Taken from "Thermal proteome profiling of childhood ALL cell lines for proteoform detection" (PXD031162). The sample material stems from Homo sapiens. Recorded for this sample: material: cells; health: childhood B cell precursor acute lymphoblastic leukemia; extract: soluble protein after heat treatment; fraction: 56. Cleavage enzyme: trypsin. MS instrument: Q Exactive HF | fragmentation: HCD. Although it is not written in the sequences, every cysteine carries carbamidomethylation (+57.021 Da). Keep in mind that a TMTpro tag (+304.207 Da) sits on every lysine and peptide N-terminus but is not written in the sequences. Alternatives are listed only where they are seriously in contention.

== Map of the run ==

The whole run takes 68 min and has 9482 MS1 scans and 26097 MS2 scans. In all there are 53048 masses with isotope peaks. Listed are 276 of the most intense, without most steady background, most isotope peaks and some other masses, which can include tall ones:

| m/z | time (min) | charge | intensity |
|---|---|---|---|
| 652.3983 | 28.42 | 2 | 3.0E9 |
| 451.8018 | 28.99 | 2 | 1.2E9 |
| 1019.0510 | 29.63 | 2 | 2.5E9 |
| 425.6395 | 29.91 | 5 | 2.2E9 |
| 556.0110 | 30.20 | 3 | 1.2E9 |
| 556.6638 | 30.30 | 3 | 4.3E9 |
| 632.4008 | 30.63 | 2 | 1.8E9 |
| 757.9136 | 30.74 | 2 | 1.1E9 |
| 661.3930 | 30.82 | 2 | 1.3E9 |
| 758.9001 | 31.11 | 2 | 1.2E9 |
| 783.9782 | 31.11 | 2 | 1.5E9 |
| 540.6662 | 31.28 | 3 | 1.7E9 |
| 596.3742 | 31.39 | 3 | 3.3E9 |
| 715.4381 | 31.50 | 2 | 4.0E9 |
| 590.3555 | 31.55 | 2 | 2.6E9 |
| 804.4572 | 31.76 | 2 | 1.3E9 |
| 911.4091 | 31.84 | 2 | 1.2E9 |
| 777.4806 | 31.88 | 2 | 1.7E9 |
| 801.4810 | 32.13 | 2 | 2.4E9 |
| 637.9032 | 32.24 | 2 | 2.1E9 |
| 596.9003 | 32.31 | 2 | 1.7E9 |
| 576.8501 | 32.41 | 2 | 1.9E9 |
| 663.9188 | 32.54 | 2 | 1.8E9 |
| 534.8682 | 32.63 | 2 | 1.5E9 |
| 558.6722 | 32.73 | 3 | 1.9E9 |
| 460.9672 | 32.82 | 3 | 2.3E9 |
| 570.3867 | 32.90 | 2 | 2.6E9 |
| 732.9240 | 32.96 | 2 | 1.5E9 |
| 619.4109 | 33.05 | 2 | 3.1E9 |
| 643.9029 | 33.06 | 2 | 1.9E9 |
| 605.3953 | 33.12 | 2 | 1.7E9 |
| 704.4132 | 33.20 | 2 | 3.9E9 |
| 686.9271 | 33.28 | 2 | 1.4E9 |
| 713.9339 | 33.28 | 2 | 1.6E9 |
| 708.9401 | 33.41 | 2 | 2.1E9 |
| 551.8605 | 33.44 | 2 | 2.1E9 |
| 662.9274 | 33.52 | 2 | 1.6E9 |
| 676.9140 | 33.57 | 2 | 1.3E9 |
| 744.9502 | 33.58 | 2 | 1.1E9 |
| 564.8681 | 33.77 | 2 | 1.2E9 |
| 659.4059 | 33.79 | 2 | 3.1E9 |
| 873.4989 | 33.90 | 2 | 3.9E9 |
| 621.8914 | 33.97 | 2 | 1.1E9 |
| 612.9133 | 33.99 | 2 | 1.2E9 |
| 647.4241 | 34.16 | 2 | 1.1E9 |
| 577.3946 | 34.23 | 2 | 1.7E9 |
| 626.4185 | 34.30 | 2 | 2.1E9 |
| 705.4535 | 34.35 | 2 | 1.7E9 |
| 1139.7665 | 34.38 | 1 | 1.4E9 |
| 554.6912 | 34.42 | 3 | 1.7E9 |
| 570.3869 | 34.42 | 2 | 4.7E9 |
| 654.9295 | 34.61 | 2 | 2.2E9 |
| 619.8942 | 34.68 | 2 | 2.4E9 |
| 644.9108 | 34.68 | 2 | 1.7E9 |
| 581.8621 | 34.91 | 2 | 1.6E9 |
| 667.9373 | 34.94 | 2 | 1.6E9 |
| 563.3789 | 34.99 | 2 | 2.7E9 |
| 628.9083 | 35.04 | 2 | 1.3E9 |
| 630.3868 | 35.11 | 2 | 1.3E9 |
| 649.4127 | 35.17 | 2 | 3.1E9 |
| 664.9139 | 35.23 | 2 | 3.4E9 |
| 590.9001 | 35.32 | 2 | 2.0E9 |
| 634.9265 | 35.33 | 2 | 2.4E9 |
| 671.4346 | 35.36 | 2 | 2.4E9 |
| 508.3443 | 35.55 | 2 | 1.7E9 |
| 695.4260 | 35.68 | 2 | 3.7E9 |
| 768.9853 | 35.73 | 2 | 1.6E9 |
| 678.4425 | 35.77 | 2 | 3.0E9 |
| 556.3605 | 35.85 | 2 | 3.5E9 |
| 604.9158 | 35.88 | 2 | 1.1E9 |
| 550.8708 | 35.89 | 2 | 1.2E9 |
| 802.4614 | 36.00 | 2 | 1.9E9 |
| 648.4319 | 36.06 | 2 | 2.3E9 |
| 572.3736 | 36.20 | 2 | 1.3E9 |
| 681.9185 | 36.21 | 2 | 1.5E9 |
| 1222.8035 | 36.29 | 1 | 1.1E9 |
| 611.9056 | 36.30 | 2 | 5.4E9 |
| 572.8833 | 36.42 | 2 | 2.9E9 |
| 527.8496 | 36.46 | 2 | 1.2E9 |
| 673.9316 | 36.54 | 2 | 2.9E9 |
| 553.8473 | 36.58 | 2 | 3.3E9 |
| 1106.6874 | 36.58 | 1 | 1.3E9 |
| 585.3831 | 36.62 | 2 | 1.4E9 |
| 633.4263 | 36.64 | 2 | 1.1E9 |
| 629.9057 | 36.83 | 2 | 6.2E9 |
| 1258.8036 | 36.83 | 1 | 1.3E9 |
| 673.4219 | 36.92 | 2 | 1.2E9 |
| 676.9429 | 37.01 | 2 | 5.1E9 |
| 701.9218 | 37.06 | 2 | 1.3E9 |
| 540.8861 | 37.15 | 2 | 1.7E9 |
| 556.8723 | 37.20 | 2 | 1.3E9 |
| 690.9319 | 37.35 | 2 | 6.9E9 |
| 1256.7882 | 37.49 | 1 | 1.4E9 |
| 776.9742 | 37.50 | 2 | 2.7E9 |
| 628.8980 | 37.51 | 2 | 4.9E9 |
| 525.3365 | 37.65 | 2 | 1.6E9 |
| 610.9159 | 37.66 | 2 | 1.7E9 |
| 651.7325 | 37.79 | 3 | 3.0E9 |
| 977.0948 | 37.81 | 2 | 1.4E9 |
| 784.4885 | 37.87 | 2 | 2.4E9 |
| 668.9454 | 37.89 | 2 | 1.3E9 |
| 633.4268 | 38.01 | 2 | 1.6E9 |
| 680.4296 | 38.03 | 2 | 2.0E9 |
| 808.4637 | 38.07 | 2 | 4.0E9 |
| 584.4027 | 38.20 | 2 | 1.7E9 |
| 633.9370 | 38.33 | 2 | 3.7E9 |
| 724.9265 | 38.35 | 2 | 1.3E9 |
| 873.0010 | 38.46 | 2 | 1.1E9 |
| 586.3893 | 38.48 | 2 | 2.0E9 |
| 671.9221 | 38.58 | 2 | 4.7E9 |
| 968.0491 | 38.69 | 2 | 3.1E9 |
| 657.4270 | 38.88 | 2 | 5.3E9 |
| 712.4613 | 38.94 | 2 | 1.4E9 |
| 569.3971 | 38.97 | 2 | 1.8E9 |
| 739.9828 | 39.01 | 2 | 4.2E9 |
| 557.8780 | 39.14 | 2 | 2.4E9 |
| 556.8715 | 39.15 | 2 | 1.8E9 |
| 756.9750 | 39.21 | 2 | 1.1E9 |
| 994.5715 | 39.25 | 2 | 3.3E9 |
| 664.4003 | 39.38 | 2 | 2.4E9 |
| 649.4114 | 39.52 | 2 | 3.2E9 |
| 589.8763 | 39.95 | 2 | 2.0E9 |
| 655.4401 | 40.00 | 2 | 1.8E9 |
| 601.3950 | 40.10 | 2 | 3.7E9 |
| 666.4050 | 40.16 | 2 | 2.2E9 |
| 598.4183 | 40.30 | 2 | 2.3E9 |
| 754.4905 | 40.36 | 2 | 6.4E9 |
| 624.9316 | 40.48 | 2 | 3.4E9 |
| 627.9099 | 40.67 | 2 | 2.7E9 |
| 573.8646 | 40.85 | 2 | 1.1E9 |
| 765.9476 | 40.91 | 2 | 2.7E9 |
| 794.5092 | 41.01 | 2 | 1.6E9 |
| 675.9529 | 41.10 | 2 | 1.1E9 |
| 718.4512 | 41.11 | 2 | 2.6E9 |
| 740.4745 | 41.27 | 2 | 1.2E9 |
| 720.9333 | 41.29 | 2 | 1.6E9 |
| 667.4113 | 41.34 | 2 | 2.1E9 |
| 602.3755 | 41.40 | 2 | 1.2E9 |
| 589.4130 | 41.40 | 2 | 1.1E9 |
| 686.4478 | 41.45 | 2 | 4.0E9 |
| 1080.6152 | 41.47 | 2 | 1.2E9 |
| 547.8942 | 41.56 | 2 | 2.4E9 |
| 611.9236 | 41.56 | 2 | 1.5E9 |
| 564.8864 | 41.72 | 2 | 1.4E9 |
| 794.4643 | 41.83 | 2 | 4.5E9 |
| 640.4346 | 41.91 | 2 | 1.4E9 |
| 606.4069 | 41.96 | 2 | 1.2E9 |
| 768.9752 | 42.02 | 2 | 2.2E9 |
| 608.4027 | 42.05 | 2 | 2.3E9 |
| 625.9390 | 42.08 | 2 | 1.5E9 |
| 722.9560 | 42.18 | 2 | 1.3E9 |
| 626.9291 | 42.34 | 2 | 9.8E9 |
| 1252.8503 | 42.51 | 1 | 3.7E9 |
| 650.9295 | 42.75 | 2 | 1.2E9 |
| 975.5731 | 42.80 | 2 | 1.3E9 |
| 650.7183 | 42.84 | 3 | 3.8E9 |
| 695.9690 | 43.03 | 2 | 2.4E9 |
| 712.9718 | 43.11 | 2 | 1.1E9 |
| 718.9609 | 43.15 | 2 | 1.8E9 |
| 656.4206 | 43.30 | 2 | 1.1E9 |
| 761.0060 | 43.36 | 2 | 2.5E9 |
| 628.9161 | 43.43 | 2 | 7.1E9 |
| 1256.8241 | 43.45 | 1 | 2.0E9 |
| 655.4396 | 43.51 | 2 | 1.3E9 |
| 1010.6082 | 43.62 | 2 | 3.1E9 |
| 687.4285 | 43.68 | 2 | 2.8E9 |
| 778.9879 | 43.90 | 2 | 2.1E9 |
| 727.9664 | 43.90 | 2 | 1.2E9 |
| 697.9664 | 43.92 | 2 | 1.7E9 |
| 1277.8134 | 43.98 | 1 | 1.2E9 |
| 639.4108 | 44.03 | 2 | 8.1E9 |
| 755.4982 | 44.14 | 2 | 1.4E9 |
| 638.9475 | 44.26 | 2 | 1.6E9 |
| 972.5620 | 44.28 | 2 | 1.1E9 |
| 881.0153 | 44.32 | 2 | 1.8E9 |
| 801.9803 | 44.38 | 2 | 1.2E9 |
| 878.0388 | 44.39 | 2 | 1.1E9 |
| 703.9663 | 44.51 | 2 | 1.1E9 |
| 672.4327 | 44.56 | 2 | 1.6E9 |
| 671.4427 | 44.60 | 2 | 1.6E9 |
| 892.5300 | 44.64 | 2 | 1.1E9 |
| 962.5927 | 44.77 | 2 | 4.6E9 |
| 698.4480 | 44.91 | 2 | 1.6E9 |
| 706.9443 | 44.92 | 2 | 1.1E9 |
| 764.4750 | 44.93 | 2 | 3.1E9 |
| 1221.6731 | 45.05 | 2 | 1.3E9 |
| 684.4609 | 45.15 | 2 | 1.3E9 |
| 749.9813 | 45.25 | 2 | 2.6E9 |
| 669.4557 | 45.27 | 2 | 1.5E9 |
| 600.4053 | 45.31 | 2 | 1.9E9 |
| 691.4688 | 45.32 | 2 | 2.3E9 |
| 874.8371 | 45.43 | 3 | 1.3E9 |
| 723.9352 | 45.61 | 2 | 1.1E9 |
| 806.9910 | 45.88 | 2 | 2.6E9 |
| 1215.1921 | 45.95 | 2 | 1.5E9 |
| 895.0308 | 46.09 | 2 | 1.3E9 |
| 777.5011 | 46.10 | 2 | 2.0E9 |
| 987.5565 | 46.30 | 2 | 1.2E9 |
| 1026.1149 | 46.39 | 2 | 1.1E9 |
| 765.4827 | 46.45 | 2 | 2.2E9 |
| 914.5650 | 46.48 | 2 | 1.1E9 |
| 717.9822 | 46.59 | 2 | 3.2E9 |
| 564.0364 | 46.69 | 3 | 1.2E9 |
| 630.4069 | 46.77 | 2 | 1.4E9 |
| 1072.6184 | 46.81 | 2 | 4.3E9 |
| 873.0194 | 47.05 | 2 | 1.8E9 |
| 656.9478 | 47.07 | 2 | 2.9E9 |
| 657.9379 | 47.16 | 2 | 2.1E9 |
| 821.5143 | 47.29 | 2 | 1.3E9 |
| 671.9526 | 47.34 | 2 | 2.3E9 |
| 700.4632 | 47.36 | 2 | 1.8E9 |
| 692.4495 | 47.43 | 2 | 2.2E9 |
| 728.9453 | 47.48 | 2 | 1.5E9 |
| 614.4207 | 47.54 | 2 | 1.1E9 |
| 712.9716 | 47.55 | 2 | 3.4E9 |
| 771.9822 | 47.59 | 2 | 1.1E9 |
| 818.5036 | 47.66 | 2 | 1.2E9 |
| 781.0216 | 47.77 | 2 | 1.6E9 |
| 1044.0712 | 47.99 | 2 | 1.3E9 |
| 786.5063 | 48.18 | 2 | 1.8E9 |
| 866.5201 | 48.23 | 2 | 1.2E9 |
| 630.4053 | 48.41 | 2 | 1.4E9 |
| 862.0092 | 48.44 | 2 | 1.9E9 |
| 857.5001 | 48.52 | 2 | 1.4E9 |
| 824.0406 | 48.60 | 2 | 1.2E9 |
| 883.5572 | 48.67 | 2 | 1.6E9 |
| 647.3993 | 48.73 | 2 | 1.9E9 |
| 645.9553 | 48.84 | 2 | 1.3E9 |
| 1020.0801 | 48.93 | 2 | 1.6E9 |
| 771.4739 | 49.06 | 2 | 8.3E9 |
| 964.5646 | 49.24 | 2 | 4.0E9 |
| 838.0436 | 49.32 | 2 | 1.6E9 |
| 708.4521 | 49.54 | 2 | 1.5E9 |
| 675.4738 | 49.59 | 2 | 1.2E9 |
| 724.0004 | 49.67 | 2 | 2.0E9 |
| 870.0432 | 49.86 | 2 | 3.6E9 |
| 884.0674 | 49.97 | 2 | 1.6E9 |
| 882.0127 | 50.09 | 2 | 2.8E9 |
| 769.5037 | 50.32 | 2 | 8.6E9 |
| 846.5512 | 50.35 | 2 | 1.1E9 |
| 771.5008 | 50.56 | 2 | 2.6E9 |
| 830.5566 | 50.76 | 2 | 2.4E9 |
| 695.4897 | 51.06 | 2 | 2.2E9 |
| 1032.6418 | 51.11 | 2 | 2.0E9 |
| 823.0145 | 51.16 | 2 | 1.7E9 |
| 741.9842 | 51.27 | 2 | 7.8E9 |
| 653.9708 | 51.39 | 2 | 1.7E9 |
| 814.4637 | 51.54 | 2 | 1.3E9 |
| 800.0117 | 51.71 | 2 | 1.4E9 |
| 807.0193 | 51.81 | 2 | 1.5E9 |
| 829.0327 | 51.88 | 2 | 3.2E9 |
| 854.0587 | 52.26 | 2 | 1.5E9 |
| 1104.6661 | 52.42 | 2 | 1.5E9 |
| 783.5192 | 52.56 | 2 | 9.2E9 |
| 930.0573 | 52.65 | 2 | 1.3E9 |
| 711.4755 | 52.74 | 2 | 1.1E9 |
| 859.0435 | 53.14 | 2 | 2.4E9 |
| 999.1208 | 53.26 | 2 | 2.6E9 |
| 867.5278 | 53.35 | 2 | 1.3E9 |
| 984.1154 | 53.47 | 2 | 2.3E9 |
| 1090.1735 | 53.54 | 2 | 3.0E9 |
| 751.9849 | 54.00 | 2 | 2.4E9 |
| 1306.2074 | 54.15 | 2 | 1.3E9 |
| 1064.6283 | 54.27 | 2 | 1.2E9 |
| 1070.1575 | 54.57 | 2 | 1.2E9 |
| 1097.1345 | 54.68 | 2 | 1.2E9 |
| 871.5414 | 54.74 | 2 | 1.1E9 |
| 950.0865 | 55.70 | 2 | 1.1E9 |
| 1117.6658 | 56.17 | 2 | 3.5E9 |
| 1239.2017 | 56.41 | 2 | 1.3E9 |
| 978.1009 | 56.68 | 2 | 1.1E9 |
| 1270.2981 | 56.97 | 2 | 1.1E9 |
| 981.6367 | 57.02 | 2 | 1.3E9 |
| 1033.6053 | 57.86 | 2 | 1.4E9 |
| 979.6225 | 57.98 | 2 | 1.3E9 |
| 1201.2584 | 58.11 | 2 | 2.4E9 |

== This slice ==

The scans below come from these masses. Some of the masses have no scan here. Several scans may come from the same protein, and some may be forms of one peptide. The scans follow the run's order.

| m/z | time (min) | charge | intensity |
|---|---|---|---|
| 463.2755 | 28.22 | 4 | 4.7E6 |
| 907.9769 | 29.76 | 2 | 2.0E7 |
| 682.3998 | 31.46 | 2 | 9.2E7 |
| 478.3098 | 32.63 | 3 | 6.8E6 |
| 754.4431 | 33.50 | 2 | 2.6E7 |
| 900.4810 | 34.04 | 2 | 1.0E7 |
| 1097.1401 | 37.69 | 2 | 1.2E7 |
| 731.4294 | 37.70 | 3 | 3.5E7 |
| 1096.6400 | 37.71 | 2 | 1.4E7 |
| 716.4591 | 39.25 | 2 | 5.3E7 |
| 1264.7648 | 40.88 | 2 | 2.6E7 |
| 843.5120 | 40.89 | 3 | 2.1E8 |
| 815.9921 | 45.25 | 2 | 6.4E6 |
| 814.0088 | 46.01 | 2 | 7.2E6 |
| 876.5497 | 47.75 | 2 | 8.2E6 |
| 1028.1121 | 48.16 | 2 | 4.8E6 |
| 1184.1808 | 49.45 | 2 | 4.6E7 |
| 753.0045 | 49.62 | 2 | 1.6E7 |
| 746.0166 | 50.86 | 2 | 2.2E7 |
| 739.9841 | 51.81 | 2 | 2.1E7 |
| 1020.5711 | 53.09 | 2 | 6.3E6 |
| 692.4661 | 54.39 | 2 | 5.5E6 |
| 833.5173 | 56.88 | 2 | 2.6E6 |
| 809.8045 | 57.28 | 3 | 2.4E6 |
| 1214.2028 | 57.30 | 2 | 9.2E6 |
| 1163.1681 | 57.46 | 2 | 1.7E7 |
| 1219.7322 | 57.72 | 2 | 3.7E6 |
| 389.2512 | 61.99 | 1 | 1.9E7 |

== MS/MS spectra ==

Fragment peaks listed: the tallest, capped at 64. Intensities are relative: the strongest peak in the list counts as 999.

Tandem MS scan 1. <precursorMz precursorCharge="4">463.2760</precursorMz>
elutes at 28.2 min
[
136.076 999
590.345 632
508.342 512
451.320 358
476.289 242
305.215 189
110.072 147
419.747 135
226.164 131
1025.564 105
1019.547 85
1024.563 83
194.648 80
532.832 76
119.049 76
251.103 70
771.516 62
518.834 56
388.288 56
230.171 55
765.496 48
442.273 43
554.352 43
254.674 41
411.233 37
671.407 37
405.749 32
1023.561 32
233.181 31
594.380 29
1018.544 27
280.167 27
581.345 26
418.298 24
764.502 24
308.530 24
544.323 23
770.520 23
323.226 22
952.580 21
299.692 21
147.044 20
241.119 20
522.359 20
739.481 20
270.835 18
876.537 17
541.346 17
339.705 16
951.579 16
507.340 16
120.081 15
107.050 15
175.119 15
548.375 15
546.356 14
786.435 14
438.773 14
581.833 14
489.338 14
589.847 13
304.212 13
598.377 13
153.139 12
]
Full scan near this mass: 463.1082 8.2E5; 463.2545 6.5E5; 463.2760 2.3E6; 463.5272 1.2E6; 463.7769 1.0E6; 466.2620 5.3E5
Fragment matches: 110.072 (Imm-H), 136.076 (Imm-Y), 226.164 (y1^2+), 241.119 (internal-PE[+14.0157]), 254.674 (y2^2+), 280.167 (b4^3+), 299.692 (b2^2+), 305.215 (tag ion), 339.705 (b3-NH3^2+), 411.233 (b4-NH3^2+), 419.747 (b4^2+), 442.273 (b1), 451.320 (y1), 476.289 (b5^2+), 508.342 (y2), 532.832 (b6^2+), 581.345 (b2-NH3), 581.833 (b7-NH3^2+), 590.345 (b7^2+), 598.377 (b2), 671.407 (y3), 786.435 (y4), 951.579 (b5)
Plausible peptides:
1) HRPE[+14.0157]LIDYGK: 90%

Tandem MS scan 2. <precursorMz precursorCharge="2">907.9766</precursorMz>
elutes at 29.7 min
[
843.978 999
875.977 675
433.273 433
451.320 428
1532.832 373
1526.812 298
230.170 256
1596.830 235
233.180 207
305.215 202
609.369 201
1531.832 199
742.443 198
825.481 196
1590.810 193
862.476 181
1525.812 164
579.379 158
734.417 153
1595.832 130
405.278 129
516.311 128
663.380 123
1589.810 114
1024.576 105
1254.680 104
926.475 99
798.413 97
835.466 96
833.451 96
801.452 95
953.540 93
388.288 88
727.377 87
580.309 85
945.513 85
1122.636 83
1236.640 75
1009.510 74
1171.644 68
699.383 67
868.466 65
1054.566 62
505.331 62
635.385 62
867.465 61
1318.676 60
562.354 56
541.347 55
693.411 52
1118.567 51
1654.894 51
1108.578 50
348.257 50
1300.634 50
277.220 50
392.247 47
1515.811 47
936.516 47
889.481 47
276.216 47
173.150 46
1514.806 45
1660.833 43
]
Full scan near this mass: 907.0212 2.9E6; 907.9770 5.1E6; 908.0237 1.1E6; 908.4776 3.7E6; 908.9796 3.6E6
Fragment matches: 305.215 (tag ion), 405.278 (a1), 433.273 (b1), 451.320 (y1), 516.311 (b2-CH4SO), 562.354 (y2-NH3), 579.379 (y2), 580.309 (b2), 663.380 (b3-CH4SO), 699.383 (a3), 727.377 (b3), 734.417 (b4-CH4SO), 742.443 (y3), 798.413 (b4), 825.481 (y4-CH4SO), 862.476 (b5-CH4SO), 875.977 (precursor-CH4SO^2+), 889.481 (y4), 926.475 (b5), 953.540 (y5-CH4SO), 1009.510 (b6-CH4SO), 1024.576 (y6-CH4SO), 1171.644 (y7-CH4SO), 1300.634 (b8-CH4SO), 1318.676 (y8-CH4SO)
Plausible peptides:
1) QM[+15.9949]FAQM[+15.9949]YQK: 99%

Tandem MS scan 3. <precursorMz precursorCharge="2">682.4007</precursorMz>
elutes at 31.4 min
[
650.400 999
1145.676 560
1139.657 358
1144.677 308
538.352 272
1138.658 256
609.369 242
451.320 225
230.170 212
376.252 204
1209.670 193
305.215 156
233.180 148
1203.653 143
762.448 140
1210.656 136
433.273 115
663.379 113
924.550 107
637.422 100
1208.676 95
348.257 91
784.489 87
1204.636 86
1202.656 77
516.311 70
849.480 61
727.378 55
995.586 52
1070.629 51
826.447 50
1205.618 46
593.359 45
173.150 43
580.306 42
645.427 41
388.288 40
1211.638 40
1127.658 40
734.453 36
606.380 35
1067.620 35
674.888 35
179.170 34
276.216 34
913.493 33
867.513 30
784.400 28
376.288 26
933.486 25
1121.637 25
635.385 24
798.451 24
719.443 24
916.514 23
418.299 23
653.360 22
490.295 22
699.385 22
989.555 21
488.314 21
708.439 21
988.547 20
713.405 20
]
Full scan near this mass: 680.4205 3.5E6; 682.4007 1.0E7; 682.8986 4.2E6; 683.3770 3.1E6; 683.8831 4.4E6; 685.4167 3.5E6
Fragment matches: 305.215 (tag ion), 348.257 (a1), 376.252 (b1), 433.273 (b2), 451.320 (y1), 516.311 (b3-CH4SO), 538.352 (y2), 580.306 (b3), 637.422 (y3), 650.400 (precursor-CH4SO^2+), 663.379 (b4-CH4SO), 699.385 (a4), 727.378 (b4), 762.448 (b5-CH4SO), 784.489 (y4), 798.451 (a5), 826.447 (b5), 849.480 (b6-CH4SO), 924.550 (y6-CH4SO), 988.547 (y6), 989.555 (y6 M+1)
Plausible peptides:
1) AGM[+15.9949]FVSK: 99%

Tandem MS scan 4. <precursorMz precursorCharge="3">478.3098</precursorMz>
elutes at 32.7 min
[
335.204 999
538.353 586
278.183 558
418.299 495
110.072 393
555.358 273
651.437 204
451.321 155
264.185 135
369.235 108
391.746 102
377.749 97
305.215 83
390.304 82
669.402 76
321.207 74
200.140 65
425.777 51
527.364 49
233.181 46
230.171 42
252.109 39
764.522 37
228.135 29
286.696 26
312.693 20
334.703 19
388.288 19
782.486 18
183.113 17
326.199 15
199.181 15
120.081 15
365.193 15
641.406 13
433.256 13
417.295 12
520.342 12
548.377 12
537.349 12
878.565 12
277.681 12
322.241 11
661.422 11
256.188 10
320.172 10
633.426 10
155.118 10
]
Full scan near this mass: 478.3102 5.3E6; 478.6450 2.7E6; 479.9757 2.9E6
Fragment matches: 110.072 (Imm-H), 200.140 (internal-NL-CO), 228.135 (internal-NL), 252.109 (internal-HN), 278.183 (b2^2+), 305.215 (tag ion), 326.199 (b3-H2O^2+), 335.204 (b3^2+), 365.193 (internal-HNL), 390.304 (a1), 391.746 (b4^2+), 418.299 (b1), 451.321 (y1), 520.342 (y2-H2O), 527.364 (a2), 537.349 (b2-H2O), 538.353 (y2), 555.358 (b2), 633.426 (y3-H2O), 641.406 (a3), 651.437 (y3), 669.402 (b3), 764.522 (y4), 782.486 (b4), 878.565 (y5)
Plausible peptides:
1) LHNLISK: 99%

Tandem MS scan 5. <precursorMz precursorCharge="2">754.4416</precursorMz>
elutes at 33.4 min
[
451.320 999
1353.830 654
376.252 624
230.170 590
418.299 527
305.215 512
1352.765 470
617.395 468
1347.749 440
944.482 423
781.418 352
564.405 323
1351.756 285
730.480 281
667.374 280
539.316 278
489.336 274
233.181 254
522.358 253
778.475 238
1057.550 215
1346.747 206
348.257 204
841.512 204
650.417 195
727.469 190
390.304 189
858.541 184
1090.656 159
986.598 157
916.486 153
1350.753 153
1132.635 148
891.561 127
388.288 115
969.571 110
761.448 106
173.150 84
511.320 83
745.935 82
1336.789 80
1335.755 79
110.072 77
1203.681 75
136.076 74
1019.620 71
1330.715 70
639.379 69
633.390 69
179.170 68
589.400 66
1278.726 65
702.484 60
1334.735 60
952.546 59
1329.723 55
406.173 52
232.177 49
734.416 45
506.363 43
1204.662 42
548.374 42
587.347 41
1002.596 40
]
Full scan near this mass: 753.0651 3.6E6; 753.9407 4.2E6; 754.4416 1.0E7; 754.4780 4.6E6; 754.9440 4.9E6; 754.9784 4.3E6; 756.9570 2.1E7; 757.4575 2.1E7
Fragment matches: 136.076 (Imm-Y), 305.215 (tag ion), 348.257 (a1), 376.252 (b1), 406.173 (internal-YQN), 451.320 (y1), 511.320 (a2), 539.316 (b2), 564.405 (y2), 639.379 (a3), 667.374 (b3), 727.469 (y3), 745.935 (precursor-NH3^2+), 781.418 (b4), 841.512 (y4), 916.486 (a5), 944.482 (b5), 952.546 (y5-NH3), 969.571 (y5), 1132.635 (y6)
Plausible peptides:
1) AYQNYIK: 99%
Probable second peptide in the scan: LAQIQQAK (2+, m/z 754.48): 489.336 (b2), 522.358 (y2), 617.395 (b3), 650.417 (y3), 730.480 (b4), 778.475 (y4), 858.541 (b5), 891.561 (y5), 986.598 (b6), 1019.620 (y6), 1090.656 (y7)

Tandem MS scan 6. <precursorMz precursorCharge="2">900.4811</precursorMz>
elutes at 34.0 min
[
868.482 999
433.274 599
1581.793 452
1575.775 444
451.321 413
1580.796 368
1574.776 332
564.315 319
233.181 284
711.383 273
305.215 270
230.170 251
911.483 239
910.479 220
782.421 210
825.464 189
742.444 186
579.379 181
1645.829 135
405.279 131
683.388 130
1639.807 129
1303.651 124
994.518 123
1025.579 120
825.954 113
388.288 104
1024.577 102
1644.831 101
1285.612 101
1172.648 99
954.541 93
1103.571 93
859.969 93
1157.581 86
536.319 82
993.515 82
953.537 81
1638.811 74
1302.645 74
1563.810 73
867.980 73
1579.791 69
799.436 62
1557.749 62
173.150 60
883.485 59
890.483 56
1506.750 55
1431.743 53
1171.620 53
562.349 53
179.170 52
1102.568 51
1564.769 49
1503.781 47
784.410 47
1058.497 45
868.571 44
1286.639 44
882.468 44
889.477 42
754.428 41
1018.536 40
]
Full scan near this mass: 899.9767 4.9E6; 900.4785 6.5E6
Fragment matches: 305.215 (tag ion), 405.279 (a1), 433.274 (b1), 451.321 (y1), 536.319 (a2), 562.349 (y2-NH3), 564.315 (b2), 579.379 (y2), 683.388 (a3), 711.383 (b3), 742.444 (y3), 754.428 (a4), 782.421 (b4), 867.980 (precursor-CH4SO^2+), 868.482 (precursor-CH4SO^2+ M+1), 889.477 (y4), 890.483 (y4 M+1), 910.479 (b5), 911.483 (b5 M+1), 953.537 (y5-CH4SO), 954.541 (y5-CH4SO M+1), 993.515 (b6-CH4SO), 994.518 (b6-CH4SO M+1), 1024.577 (y6-CH4SO), 1025.579 (y6-CH4SO M+1)
Plausible peptides:
1) QMFAQM[+15.9949]YQK selected as M+1: 99%

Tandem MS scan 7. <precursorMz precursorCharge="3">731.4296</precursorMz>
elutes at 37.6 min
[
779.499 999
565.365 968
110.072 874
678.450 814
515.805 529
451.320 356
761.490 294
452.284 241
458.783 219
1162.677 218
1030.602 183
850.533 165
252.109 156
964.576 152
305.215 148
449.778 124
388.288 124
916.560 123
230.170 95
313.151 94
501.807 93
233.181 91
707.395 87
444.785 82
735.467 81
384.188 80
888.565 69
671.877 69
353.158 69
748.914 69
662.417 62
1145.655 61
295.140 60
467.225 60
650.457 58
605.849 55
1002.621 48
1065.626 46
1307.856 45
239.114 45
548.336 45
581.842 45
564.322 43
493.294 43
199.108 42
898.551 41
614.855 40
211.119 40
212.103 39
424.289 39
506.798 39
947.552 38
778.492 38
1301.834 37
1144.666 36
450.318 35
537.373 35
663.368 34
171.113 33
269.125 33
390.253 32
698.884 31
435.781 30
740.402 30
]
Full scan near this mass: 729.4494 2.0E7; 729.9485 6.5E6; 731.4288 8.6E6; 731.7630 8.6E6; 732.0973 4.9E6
Fragment matches: 110.072 (Imm-H), 171.113 (internal-PT-CO), 199.108 (internal-PT), 211.119 (internal-TH-CO), 212.103 (internal-NP), 239.114 (internal-TH), 252.109 (internal-HN), 295.140 (internal-NPT-H2O), 305.215 (tag ion), 313.151 (internal-NPT), 353.158 (internal-THN), 384.188 (internal-PTNA), 390.253 (y4^2+), 424.289 (a1), 449.778 (b5-H2O^2+), 451.320 (y1), 452.284 (b1), 458.783 (b5^2+), 506.798 (b6-H2O^2+), 515.805 (b6^2+), 537.373 (a2), 548.336 (y2-NH3), 565.365 (b2), 581.842 (y8^2+), 605.849 (b8-H2O^2+), 614.855 (b8^2+), 650.457 (a3), 663.368 (b9-NH3^2+), 671.877 (b9^2+), 678.450 (b3), 698.884 (b10-NH3^2+), 707.395 (b10^2+), 748.914 (b11-H2O^2+), 761.490 (b4-H2O), 779.499 (b4), 850.533 (y5), 888.565 (a5), 898.551 (b5-H2O), 916.560 (b5), 947.552 (y6-NH3), 964.576 (y6), 1030.602 (b6), 1065.626 (y7), 1144.666 (y8-H2O), 1145.655 (y8-NH3), 1162.677 (y8)
Plausible peptides:
1) FLITHNPTNATLNK: 99%

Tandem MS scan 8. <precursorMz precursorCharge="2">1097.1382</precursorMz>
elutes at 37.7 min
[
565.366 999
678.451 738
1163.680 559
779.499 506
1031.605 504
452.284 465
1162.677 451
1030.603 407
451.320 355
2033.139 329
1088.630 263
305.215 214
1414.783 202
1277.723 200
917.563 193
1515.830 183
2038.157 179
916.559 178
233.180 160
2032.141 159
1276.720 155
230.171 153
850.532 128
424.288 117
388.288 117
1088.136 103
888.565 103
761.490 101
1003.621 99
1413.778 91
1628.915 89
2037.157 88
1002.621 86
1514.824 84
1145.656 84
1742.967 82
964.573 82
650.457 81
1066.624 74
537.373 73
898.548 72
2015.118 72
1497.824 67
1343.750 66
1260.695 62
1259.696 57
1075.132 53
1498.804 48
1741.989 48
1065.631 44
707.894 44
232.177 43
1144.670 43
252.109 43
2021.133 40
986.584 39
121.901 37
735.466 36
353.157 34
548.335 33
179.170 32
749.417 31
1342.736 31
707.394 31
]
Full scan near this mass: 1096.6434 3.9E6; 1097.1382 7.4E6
Fragment matches: 252.109 (internal-HN), 305.215 (tag ion), 353.157 (internal-THN), 424.288 (a1), 451.320 (y1), 452.284 (b1), 537.373 (a2), 548.335 (y2-NH3), 565.366 (b2), 650.457 (a3), 678.451 (b3), 707.394 (b10^2+), 707.894 (b10^2+ M+1), 761.490 (b4-H2O), 779.499 (b4), 850.532 (y5), 888.565 (a5), 898.548 (b5-H2O), 916.559 (b5), 917.563 (b5 M+1), 964.573 (y6), 1030.603 (b6), 1031.605 (b6 M+1), 1065.631 (y7), 1144.670 (y8-H2O), 1145.656 (y8-NH3), 1162.677 (y8), 1163.680 (y8 M+1), 1259.696 (y9-NH3), 1260.695 (y9-NH3 M+1), 1276.720 (y9), 1277.723 (y9 M+1), 1342.736 (b9), 1343.750 (b9 M+1), 1413.778 (b10), 1414.783 (b10 M+1), 1514.824 (b11), 1515.830 (b11 M+1)
Plausible peptides:
1) FLITHNPTNATLNK selected as M+1: 90%
2) FLITHNPTNATLN[+0.9840]K: 10%
The extra dalton could be deamidation or an isotope peak.

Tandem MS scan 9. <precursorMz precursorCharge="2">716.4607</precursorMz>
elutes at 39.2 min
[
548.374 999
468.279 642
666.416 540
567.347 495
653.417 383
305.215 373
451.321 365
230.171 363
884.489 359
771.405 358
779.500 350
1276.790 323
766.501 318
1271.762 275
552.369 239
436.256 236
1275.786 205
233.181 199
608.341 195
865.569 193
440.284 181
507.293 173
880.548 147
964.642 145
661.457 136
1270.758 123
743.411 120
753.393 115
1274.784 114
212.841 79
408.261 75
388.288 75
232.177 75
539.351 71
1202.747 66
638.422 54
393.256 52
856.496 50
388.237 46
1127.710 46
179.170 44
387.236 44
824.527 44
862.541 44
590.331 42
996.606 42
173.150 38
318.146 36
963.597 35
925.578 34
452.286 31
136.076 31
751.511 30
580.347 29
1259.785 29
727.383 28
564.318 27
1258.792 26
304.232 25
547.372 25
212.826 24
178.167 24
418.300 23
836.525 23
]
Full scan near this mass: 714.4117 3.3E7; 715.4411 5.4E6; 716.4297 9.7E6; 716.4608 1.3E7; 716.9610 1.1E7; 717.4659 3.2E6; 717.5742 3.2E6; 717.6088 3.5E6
Fragment matches: 136.076 (Imm-Y), 305.215 (tag ion), 440.284 (a1), 451.321 (y1), 468.279 (b1), 539.351 (a2), 552.369 (y2), 567.347 (b2), 638.422 (a3), 653.417 (y3), 666.416 (b3), 766.501 (y4), 779.500 (b4), 862.541 (b5-H2O), 865.569 (y5), 880.548 (b5), 964.642 (y6)
Plausible peptides:
1) YVVLTTK: 99%

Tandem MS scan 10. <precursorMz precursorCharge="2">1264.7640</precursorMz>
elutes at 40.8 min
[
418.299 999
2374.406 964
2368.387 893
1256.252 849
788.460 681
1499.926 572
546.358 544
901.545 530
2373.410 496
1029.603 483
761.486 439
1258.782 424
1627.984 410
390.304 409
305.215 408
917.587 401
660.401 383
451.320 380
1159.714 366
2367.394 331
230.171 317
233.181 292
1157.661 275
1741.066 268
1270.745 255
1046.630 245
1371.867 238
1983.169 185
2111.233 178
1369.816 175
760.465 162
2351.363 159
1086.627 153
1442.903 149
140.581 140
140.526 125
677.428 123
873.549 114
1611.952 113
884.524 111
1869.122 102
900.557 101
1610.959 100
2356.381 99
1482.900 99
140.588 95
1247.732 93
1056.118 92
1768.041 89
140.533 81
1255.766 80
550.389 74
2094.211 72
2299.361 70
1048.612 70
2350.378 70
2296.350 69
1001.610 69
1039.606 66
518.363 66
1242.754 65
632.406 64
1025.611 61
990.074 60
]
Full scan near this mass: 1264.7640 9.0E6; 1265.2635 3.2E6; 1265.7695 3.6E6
Fragment matches: 305.215 (tag ion), 390.304 (a1), 418.299 (b1), 451.320 (y1), 518.363 (a2), 546.358 (b2), 550.389 (y2), 632.406 (a3), 660.401 (b3), 677.428 (y9-H2O^2+), 760.465 (a4), 761.486 (y4), 788.460 (b4), 873.549 (a5), 884.524 (b13^2+), 900.557 (y5-NH3), 901.545 (b5), 917.587 (y5), 990.074 (b15^2+), 1001.610 (a6), 1029.603 (b6), 1039.606 (b16^2+), 1046.630 (y6), 1056.118 (y16^2+), 1086.627 (b7), 1157.661 (b8), 1159.714 (y7), 1242.754 (a9), 1255.766 (precursor-H2O^2+), 1256.252 (precursor-NH3^2+), 1258.782 (y8), 1270.745 (b9), 1369.816 (b10), 1371.867 (y9), 1442.903 (y10), 1482.900 (b11), 1499.926 (y11), 1610.959 (y12-NH3), 1611.952 (b12), 1627.984 (y12), 1741.066 (y13), 1768.041 (b13), 1869.122 (y14), 1983.169 (y15), 2094.211 (y16-NH3), 2111.233 (y16)
Plausible peptides:
1) LQNQLQGAIVIERPNVK: 99%

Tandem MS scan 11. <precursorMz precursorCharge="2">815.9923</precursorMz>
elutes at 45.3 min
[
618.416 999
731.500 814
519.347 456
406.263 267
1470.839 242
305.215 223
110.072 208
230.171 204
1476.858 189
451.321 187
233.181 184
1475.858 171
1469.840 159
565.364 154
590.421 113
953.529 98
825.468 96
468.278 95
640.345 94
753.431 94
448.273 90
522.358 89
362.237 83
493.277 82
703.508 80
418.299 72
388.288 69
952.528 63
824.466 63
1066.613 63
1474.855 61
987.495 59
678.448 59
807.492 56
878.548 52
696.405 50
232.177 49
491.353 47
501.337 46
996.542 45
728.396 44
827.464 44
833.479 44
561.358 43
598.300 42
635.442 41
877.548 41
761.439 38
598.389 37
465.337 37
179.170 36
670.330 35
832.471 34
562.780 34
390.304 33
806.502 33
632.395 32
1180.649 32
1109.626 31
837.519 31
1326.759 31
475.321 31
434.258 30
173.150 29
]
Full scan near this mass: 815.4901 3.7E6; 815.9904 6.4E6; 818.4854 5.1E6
Fragment matches: 305.215 (tag ion), 362.237 (b1), 451.321 (y1), 493.277 (b2), 565.364 (y2), 640.345 (b3), 678.448 (y3), 753.431 (b4), 806.502 (y4), 824.466 (b5), 825.468 (b5 M+1), 877.548 (y5), 878.548 (y5 M+1), 952.528 (b6), 953.529 (b6 M+1)
Plausible peptides:
1) GMFLAQINK selected as M+1: 90%

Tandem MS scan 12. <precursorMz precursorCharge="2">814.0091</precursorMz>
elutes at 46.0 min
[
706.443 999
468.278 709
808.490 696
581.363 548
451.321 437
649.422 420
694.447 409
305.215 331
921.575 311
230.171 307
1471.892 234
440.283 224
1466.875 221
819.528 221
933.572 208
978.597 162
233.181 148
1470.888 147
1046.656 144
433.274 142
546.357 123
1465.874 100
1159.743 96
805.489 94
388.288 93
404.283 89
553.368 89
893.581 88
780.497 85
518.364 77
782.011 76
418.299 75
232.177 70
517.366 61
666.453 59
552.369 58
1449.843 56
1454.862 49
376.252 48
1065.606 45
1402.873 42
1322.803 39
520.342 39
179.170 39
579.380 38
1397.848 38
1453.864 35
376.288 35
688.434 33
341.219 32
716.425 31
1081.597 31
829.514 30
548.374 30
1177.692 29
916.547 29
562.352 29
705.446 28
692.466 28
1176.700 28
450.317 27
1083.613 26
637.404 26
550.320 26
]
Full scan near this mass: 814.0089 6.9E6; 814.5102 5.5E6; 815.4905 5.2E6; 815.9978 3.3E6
Fragment matches: 305.215 (tag ion), 341.219 (internal-LLN), 440.283 (a1), 451.321 (y1), 468.278 (b1), 552.369 (y2), 553.368 (a2), 581.363 (b2), 649.422 (y3), 666.453 (a3), 688.434 (y4-H2O), 694.447 (b3), 706.443 (y4), 780.497 (a4), 805.489 (precursor-NH3^2+), 808.490 (b4), 819.528 (y5), 893.581 (a5), 916.547 (y6-NH3), 921.575 (b5), 933.572 (y6), 978.597 (b6), 1046.656 (y7), 1159.743 (y8), 1176.700 (b8)
Plausible peptides:
1) YLLNIGPTK: 99%

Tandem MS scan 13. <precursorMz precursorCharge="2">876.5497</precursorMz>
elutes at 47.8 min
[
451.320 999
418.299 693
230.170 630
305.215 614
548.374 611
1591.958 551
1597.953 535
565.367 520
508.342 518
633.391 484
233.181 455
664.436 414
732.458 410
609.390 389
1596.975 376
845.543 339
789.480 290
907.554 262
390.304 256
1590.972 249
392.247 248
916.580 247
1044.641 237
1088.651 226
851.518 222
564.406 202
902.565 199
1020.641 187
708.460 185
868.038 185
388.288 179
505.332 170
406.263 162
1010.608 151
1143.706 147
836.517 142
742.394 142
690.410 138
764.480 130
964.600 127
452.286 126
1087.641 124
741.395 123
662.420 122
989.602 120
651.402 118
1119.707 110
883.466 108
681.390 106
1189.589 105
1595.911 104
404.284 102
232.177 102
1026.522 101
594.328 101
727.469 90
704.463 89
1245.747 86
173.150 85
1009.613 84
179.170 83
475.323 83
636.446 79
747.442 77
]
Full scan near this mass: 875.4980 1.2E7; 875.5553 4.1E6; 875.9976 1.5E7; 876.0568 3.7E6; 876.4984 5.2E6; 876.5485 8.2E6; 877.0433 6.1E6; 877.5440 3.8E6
Fragment matches: 305.215 (tag ion), 392.247 (b1), 451.320 (y1), 505.332 (b2), 508.342 (y2), 609.390 (y3), 633.391 (b3), 704.463 (a4), 708.460 (y4), 732.458 (b4), 836.517 (y5), 845.543 (b5), 868.038 (precursor-NH3^2+), 907.554 (y6), 916.580 (b6), 1020.641 (y7), 1044.641 (b7), 1119.707 (y8), 1143.706 (b8)
Plausible peptides:
1) SLQVLAQVTGK: 99%

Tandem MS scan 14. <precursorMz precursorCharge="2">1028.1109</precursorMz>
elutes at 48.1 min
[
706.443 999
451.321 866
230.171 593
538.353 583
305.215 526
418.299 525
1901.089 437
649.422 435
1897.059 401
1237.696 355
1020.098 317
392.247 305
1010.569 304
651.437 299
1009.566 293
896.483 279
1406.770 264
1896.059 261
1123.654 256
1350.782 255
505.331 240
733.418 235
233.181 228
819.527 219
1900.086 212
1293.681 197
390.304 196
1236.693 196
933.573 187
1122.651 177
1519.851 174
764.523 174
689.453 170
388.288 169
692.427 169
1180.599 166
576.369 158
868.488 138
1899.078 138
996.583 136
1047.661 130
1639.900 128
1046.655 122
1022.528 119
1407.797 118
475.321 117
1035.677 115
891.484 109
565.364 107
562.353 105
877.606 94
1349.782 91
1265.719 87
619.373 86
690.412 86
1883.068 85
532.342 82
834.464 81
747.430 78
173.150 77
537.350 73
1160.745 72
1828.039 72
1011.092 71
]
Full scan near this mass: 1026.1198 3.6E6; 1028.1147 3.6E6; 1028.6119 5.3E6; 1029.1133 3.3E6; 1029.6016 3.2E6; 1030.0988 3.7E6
Against scan 12, this peptide measures about 428.20 Da heavier. Shared peaks include scan 12's y1, y3, y4, y5, y6 and y7. Moved by the same mass: that scan's b1 to 896.483 (b6 here), b2 to 1009.566 (b7 here), b3 to 1122.651 (b8 here), b4 to 1236.693 (b9 here), b5 to 1349.782 (b10 here).
Fragment matches: 305.215 (tag ion), 392.247 (b1), 451.321 (y1), 505.331 (b2), 562.353 (b3), 619.373 (b4), 649.422 (y3), 706.443 (y4), 733.418 (b5), 819.527 (y5), 868.488 (a6), 896.483 (b6), 933.573 (y6), 1009.566 (b7), 1010.569 (b7 M+1), 1046.655 (y7), 1047.661 (y7 M+1), 1122.651 (b8), 1236.693 (b9), 1349.782 (b10)
Plausible peptides:
1) SLGGNYLLNIGPTK: 99%

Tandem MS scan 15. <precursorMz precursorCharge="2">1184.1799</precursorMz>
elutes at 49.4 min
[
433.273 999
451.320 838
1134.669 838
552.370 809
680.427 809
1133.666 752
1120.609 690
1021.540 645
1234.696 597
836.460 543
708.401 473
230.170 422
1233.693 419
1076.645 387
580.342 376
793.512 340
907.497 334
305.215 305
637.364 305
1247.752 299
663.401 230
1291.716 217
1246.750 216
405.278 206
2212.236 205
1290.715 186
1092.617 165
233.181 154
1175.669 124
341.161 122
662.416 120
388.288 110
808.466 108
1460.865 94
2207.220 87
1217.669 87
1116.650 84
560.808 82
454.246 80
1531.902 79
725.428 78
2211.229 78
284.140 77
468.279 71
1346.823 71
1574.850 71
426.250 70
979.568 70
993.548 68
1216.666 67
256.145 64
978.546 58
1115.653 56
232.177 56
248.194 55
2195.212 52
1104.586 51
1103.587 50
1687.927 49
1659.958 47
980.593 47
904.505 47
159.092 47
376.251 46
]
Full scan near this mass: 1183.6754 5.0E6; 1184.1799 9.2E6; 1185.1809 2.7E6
Fragment matches: 159.092 (Imm-W), 256.145 (internal-PW-CO), 284.140 (internal-PW), 305.215 (tag ion), 341.161 (internal-GPW), 405.278 (a1), 433.273 (b1), 451.320 (y1), 454.246 (internal-IGPW), 552.370 (y2), 580.342 (b2), 637.364 (b3), 662.416 (y3-H2O), 663.401 (y3-NH3), 680.427 (y3), 708.401 (b4), 793.512 (y4), 808.466 (a5), 836.460 (b5), 907.497 (b6), 993.548 (a7), 1021.540 (b7), 1076.645 (y6), 1092.617 (a8), 1103.587 (b8-NH3), 1104.586 (b8-NH3 M+1), 1115.653 (y7-H2O), 1116.650 (y7-H2O M+1), 1120.609 (b8), 1133.666 (y7), 1134.669 (y7 M+1), 1216.666 (b9-NH3), 1217.669 (b9-NH3 M+1), 1233.693 (b9), 1234.696 (b9 M+1), 1246.750 (y8), 1247.752 (y8 M+1), 1290.715 (b10), 1291.716 (b10 M+1)
Plausible peptides:
1) QFGAQANVIGPWIQTK selected as M+1: 90%

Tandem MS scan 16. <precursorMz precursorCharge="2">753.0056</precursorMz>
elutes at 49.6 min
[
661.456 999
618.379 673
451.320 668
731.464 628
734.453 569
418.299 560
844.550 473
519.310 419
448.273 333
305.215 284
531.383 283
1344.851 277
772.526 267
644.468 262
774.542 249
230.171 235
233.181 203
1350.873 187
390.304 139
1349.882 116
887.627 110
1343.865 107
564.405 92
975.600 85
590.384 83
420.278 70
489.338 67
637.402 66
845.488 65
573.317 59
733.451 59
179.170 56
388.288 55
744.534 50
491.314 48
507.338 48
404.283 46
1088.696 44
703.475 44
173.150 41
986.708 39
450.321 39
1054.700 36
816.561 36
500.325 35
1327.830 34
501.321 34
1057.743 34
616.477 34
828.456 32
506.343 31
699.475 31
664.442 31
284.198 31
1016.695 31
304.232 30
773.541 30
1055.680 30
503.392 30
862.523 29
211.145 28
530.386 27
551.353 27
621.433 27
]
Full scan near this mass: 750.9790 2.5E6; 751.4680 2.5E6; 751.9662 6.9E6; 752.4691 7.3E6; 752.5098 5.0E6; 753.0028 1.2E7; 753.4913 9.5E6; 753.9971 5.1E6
Fragment matches: 211.145 (internal-LP), 284.198 (internal-AVI), 305.215 (tag ion), 420.278 (a1), 448.273 (b1), 451.320 (y1), 491.314 (a2), 519.310 (b2), 564.405 (y2), 590.384 (a3), 618.379 (b3), 661.456 (y3), 731.464 (b4), 774.542 (y4), 844.550 (b5), 887.627 (y5)
Plausible peptides:
1) E[+14.0157]AVILPIK: 90%

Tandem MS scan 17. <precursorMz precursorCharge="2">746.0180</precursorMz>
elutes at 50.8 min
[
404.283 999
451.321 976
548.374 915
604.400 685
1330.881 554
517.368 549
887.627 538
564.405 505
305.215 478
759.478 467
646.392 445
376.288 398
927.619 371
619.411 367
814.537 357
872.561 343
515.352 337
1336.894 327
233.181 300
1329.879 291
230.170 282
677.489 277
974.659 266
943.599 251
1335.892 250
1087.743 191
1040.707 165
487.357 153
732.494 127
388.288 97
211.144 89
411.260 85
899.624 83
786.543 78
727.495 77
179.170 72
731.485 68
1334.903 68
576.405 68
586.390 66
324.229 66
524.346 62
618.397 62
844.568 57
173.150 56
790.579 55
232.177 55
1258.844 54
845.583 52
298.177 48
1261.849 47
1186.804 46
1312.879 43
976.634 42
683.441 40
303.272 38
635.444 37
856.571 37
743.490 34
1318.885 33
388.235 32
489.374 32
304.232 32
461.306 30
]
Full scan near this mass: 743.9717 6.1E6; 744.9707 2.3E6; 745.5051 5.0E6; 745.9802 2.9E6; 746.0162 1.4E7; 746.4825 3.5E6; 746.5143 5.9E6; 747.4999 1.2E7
Fragment matches: 211.144 (internal-PL), 298.177 (internal-LSP), 305.215 (tag ion), 324.229 (internal-PLI), 376.288 (a1), 404.283 (b1), 411.260 (internal-LSPL), 451.321 (y1), 489.374 (a2), 517.368 (b2), 564.405 (y2), 576.405 (a3), 586.390 (b3-H2O), 604.400 (b3), 677.489 (y3), 683.441 (b4-H2O), 786.543 (a5), 790.579 (y4), 814.537 (b5), 887.627 (y5), 899.624 (a6), 927.619 (b6), 974.659 (y6), 1040.707 (b7), 1087.743 (y7)
Plausible peptides:
1) VLSPLIIK: 90%

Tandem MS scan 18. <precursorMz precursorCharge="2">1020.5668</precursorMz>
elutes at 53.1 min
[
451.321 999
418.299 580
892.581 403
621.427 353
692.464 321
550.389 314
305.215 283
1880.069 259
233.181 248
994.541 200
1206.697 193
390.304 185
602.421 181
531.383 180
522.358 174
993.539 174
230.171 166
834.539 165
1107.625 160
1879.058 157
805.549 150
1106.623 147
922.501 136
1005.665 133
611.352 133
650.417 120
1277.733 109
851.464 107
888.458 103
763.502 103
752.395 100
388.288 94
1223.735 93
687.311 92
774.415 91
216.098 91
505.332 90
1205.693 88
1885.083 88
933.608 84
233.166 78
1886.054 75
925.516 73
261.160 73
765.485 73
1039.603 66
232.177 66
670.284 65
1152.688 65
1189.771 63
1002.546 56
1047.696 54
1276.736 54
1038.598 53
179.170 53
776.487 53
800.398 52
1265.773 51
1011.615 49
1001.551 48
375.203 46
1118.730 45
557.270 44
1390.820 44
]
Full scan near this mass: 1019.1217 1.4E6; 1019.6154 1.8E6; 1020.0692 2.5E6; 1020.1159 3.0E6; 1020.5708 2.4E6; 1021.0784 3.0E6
Fragment matches: 305.215 (tag ion), 390.304 (a1), 418.299 (b1), 451.321 (y1), 531.383 (b2), 602.421 (b3), 611.352 (y2), 765.485 (b4), 774.415 (y3), 888.458 (y4), 925.516 (b5), 1001.551 (y5), 1002.546 (y5 M+1), 1038.598 (b6), 1039.603 (b6 M+1)
Plausible peptides:
1) LLAYCLLNYCK selected as M+1: 90%

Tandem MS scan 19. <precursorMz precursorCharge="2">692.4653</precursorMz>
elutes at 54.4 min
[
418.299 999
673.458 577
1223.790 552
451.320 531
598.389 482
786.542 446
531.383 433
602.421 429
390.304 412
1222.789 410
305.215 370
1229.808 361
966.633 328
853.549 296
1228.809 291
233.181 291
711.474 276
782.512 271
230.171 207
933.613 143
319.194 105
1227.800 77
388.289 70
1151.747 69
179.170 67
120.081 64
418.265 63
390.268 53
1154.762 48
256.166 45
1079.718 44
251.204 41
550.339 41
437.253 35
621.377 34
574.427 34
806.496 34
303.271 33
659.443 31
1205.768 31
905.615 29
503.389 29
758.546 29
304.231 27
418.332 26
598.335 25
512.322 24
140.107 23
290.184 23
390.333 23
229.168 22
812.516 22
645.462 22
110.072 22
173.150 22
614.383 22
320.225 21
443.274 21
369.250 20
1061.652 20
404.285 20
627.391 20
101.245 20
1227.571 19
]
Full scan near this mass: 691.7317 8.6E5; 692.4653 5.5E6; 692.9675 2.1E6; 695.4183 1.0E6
Fragment matches: 120.081 (Imm-F), 256.166 (internal-IAA), 305.215 (tag ion), 369.250 (internal-IAAL), 390.304 (a1), 418.299 (b1), 451.320 (y1), 503.389 (a2), 531.383 (b2), 574.427 (a3), 598.389 (y2), 602.421 (b3), 645.462 (a4), 673.458 (b4), 711.474 (y3), 758.546 (a5), 782.512 (y4), 786.542 (b5), 853.549 (y5), 905.615 (a6), 933.613 (b6), 966.633 (y6)
Plausible peptides:
1) IIAALFK: 99%

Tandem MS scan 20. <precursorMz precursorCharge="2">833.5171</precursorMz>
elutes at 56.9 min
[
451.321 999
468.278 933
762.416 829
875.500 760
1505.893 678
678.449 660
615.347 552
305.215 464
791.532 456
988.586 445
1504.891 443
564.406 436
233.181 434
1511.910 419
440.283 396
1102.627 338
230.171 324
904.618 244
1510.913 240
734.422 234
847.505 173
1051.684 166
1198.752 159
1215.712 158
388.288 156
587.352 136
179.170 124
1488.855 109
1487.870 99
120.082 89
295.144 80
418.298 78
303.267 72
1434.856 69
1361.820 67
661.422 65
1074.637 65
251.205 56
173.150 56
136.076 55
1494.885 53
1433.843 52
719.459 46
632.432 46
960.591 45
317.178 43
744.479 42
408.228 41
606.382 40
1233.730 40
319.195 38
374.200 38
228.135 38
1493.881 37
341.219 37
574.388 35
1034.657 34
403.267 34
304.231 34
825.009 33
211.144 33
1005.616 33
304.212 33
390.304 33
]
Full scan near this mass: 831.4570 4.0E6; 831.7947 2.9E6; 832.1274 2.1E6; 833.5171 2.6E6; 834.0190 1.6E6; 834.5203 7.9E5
Fragment matches: 120.082 (Imm-F), 136.076 (Imm-Y), 228.135 (internal-LN), 295.144 (internal-FF), 305.215 (tag ion), 341.219 (internal-LLN), 408.228 (internal-FFL), 440.283 (a1), 451.321 (y1), 468.278 (b1), 564.406 (y2), 587.352 (a2), 615.347 (b2), 661.422 (y3-NH3), 678.449 (y3), 734.422 (a3), 762.416 (b3), 791.532 (y4), 825.009 (precursor-NH3^2+), 847.505 (a4), 875.500 (b4), 904.618 (y5), 960.591 (a5), 988.586 (b5), 1034.657 (y6-NH3), 1051.684 (y6), 1074.637 (a6), 1102.627 (b6), 1198.752 (y7), 1215.712 (b7)
Plausible peptides:
1) YFFLLNLK: 99%

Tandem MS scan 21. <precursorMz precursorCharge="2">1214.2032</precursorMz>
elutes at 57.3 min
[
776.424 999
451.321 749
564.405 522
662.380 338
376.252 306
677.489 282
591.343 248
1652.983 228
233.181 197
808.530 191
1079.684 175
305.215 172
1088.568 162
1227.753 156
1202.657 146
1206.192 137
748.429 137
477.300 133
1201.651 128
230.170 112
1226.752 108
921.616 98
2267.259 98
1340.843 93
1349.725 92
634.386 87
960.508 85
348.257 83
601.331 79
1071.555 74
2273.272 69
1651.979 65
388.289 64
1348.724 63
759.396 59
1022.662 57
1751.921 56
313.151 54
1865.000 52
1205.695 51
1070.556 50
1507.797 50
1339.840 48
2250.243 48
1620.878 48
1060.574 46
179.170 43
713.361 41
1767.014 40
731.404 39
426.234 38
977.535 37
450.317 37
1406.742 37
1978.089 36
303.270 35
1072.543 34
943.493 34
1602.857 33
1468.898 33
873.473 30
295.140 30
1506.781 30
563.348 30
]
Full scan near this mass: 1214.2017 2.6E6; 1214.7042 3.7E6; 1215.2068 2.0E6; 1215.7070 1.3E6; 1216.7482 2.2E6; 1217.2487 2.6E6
Fragment matches: 295.140 (internal-PSQ-H2O), 305.215 (tag ion), 313.151 (internal-PSQ), 348.257 (a1), 376.252 (b1), 426.234 (internal-PSQL), 451.321 (y1), 477.300 (b2), 563.348 (a3), 564.405 (y2), 591.343 (b3), 634.386 (a4), 662.380 (b4), 677.489 (y3), 748.429 (a5), 759.396 (b5-NH3), 776.424 (b5), 808.530 (y4), 873.473 (b6), 921.616 (y5), 960.508 (b7), 1022.662 (y6), 1060.574 (a8), 1070.556 (b8-H2O), 1079.684 (y7), 1088.568 (b8), 1201.651 (b9), 1202.657 (b9 M+1), 1205.695 (precursor-NH3^2+), 1206.192 (precursor-NH3^2+ M+1), 1226.752 (y8), 1227.753 (y8 M+1), 1339.840 (y9), 1348.724 (b10), 1349.725 (b10 M+1), 1506.781 (b12), 1507.797 (b12 M+1), 1602.857 (b13-NH3), 1651.979 (y12)
Plausible peptides:
1) ATNANPSQLFGTLMILK: 99%

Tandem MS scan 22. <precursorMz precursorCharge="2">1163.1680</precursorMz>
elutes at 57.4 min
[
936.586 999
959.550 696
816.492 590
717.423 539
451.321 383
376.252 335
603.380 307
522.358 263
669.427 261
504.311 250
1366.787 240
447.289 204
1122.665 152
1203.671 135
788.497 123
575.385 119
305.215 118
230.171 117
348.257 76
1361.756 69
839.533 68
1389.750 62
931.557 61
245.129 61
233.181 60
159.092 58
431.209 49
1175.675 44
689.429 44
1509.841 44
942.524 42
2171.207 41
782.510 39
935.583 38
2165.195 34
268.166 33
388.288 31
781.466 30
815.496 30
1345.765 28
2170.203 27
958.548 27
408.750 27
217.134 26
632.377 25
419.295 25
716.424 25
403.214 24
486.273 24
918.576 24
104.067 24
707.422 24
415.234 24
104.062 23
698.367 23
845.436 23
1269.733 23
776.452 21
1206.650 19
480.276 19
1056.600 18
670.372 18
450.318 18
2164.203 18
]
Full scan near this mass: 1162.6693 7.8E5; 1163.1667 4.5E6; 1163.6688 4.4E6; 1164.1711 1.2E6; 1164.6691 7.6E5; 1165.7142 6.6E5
Fragment matches: 159.092 (Imm-W), 217.134 (internal-PF-CO), 245.129 (internal-PF), 268.166 (internal-PGL), 305.215 (tag ion), 348.257 (a1), 376.252 (b1), 415.234 (internal-PGLF), 419.295 (a2), 431.209 (internal-PFW), 447.289 (b2), 451.321 (y1), 486.273 (internal-PGLFA), 504.311 (b3), 522.358 (y2), 575.385 (a4), 603.380 (b4), 669.427 (y3), 689.429 (a5), 698.367 (internal-PFWPGL), 717.423 (b5), 782.510 (y4), 788.497 (a6), 816.492 (b6), 839.533 (y5), 931.557 (a7), 936.586 (y6), 942.524 (b7-NH3), 959.550 (b7), 1056.600 (b8), 1122.665 (y7), 1175.675 (a9), 1203.671 (b9), 1269.733 (y8), 1361.756 (a10), 1366.787 (y9), 1389.750 (b10), 1509.841 (y10)
Plausible peptides:
1) AAGVNVE[+14.0157]PFWPGLFAK: 90%

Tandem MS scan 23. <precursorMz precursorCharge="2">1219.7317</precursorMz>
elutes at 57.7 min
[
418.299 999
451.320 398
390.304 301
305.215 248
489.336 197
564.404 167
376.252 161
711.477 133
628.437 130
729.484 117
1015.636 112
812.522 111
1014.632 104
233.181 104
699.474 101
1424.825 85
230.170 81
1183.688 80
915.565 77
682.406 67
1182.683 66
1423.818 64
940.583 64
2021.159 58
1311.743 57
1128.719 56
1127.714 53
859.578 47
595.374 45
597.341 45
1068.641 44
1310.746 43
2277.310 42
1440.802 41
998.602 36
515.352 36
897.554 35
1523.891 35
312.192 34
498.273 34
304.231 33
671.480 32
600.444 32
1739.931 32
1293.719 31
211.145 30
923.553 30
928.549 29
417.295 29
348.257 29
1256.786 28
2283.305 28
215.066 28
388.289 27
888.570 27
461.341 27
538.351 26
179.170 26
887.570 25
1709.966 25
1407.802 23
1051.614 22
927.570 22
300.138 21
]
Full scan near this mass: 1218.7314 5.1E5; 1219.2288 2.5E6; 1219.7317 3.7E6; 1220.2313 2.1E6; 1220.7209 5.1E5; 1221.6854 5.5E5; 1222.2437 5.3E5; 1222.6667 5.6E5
Fragment matches: 211.145 (internal-PL), 305.215 (tag ion), 312.192 (internal-PLT), 390.304 (a1), 418.299 (b1), 451.320 (y1), 498.273 (internal-PLTW), 515.352 (b2), 564.404 (y2), 597.341 (internal-PLTWV), 600.444 (a3), 628.437 (b3), 711.477 (y3), 729.484 (b4), 812.522 (y4), 887.570 (a5), 888.570 (a5 M+1), 897.554 (b5-H2O), 915.565 (b5), 923.553 (y5-NH3), 940.583 (y5), 1014.632 (b6), 1015.636 (b6 M+1), 1051.614 (y6-NH3), 1068.641 (y6), 1127.714 (b7), 1128.719 (b7 M+1), 1182.683 (y7), 1183.688 (y7 M+1), 1293.719 (y8-NH3), 1310.746 (y8), 1311.743 (y8 M+1), 1423.818 (y9), 1424.825 (y9 M+1), 1709.966 (b12-NH3)
Plausible peptides:
1) LPLTWVLQNQQTFLK selected as M+1: 95%

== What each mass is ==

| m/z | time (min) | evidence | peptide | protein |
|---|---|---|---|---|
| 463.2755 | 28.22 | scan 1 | HRPE[+14.0157]LIDYGK | ACTN1 |
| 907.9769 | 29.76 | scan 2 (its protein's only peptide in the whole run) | QM[+15.9949]FAQM[+15.9949]YQK | ANXA7 (rests on one peptide) |
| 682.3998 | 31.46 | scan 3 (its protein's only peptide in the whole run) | AGM[+15.9949]FVSK | MARS1 (rests on one peptide) |
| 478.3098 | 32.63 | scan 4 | LHNLISK | TRRAP |
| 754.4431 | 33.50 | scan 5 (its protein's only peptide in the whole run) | AYQNYIK | MME (rests on one peptide) |
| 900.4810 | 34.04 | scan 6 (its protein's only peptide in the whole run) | QMFAQM[+15.9949]YQK selected as M+1 | ANXA7 (rests on one peptide) |
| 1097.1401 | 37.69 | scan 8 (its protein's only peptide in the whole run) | FLITHNPTNATLNK selected as M+1 | PTP4A1 (or a close relative) (rests on one peptide) |
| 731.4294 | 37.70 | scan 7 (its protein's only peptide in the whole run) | FLITHNPTNATLNK | PTP4A1 (or a close relative) (rests on one peptide) |
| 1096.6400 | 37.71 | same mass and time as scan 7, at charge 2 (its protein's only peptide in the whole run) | FLITHNPTNATLNK | PTP4A1 (or a close relative) (rests on one peptide) |
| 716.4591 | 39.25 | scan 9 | YVVLTTK | FUCA1 |
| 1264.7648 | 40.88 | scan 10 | LQNQLQGAIVIERPNVK | VPS4B |
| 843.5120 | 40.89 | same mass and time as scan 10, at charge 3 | LQNQLQGAIVIERPNVK | VPS4B |
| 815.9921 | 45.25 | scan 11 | GMFLAQINK selected as M+1 | TRRAP |
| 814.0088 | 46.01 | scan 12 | YLLNIGPTK | FUCA1 |
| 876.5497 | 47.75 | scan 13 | SLQVLAQVTGK | TRRAP |
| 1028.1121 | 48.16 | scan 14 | SLGGNYLLNIGPTK | FUCA1 |
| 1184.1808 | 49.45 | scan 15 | QFGAQANVIGPWIQTK selected as M+1 | ACTN1 |
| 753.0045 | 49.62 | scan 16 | E[+14.0157]AVILPIK | VPS4B (or a close relative) |
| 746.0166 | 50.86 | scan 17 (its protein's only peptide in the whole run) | VLSPLIIK | RNF169 (rests on one peptide) |
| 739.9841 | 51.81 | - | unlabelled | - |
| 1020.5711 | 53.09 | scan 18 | LLAYCLLNYCK selected as M+1 | TRRAP |
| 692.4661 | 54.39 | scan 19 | IIAALFK | TRRAP |
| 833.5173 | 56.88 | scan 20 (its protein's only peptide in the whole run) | YFFLLNLK | HPS5 (rests on one peptide) |
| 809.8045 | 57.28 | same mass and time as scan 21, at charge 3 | ATNANPSQLFGTLMILK | TRRAP |
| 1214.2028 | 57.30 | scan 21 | ATNANPSQLFGTLMILK | TRRAP |
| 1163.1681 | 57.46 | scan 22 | AAGVNVE[+14.0157]PFWPGLFAK | RPLP1 |
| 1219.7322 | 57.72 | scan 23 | LPLTWVLQNQQTFLK selected as M+1 | TRRAP |
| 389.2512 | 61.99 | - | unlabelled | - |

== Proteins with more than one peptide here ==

- Scans 1 and 15: 2 peptides of Alpha-actinin-1 (ACTN1, P12814). These scans cover residues 186-195 and 634-649 of its 892 residues.
- Scans 4, 11, 13, 18, 19, 21 and 23: 7 peptides of Transformation/transcription domain-associated protein (TRRAP, Q9Y4A5). These scans cover residues 1171-1185, 1263-1273, 1386-1392, 1695-1705, 2260-2276, 3126-3134 and 3434-3440 of its 3859 residues.
- Scans 9, 12 and 14: 3 peptides of Tissue alpha-L-fucosidase (FUCA1, P04066). These scans cover residues 131-137 and 330-343 of its 466 residues.
- Scans 10 and 16: 2 peptides of Vacuolar protein sorting-associated protein 4B (VPS4B, O75351). These scans cover residues 116-132 and 148-155 of its 444 residues. 1 of the peptides could also come from a close relative.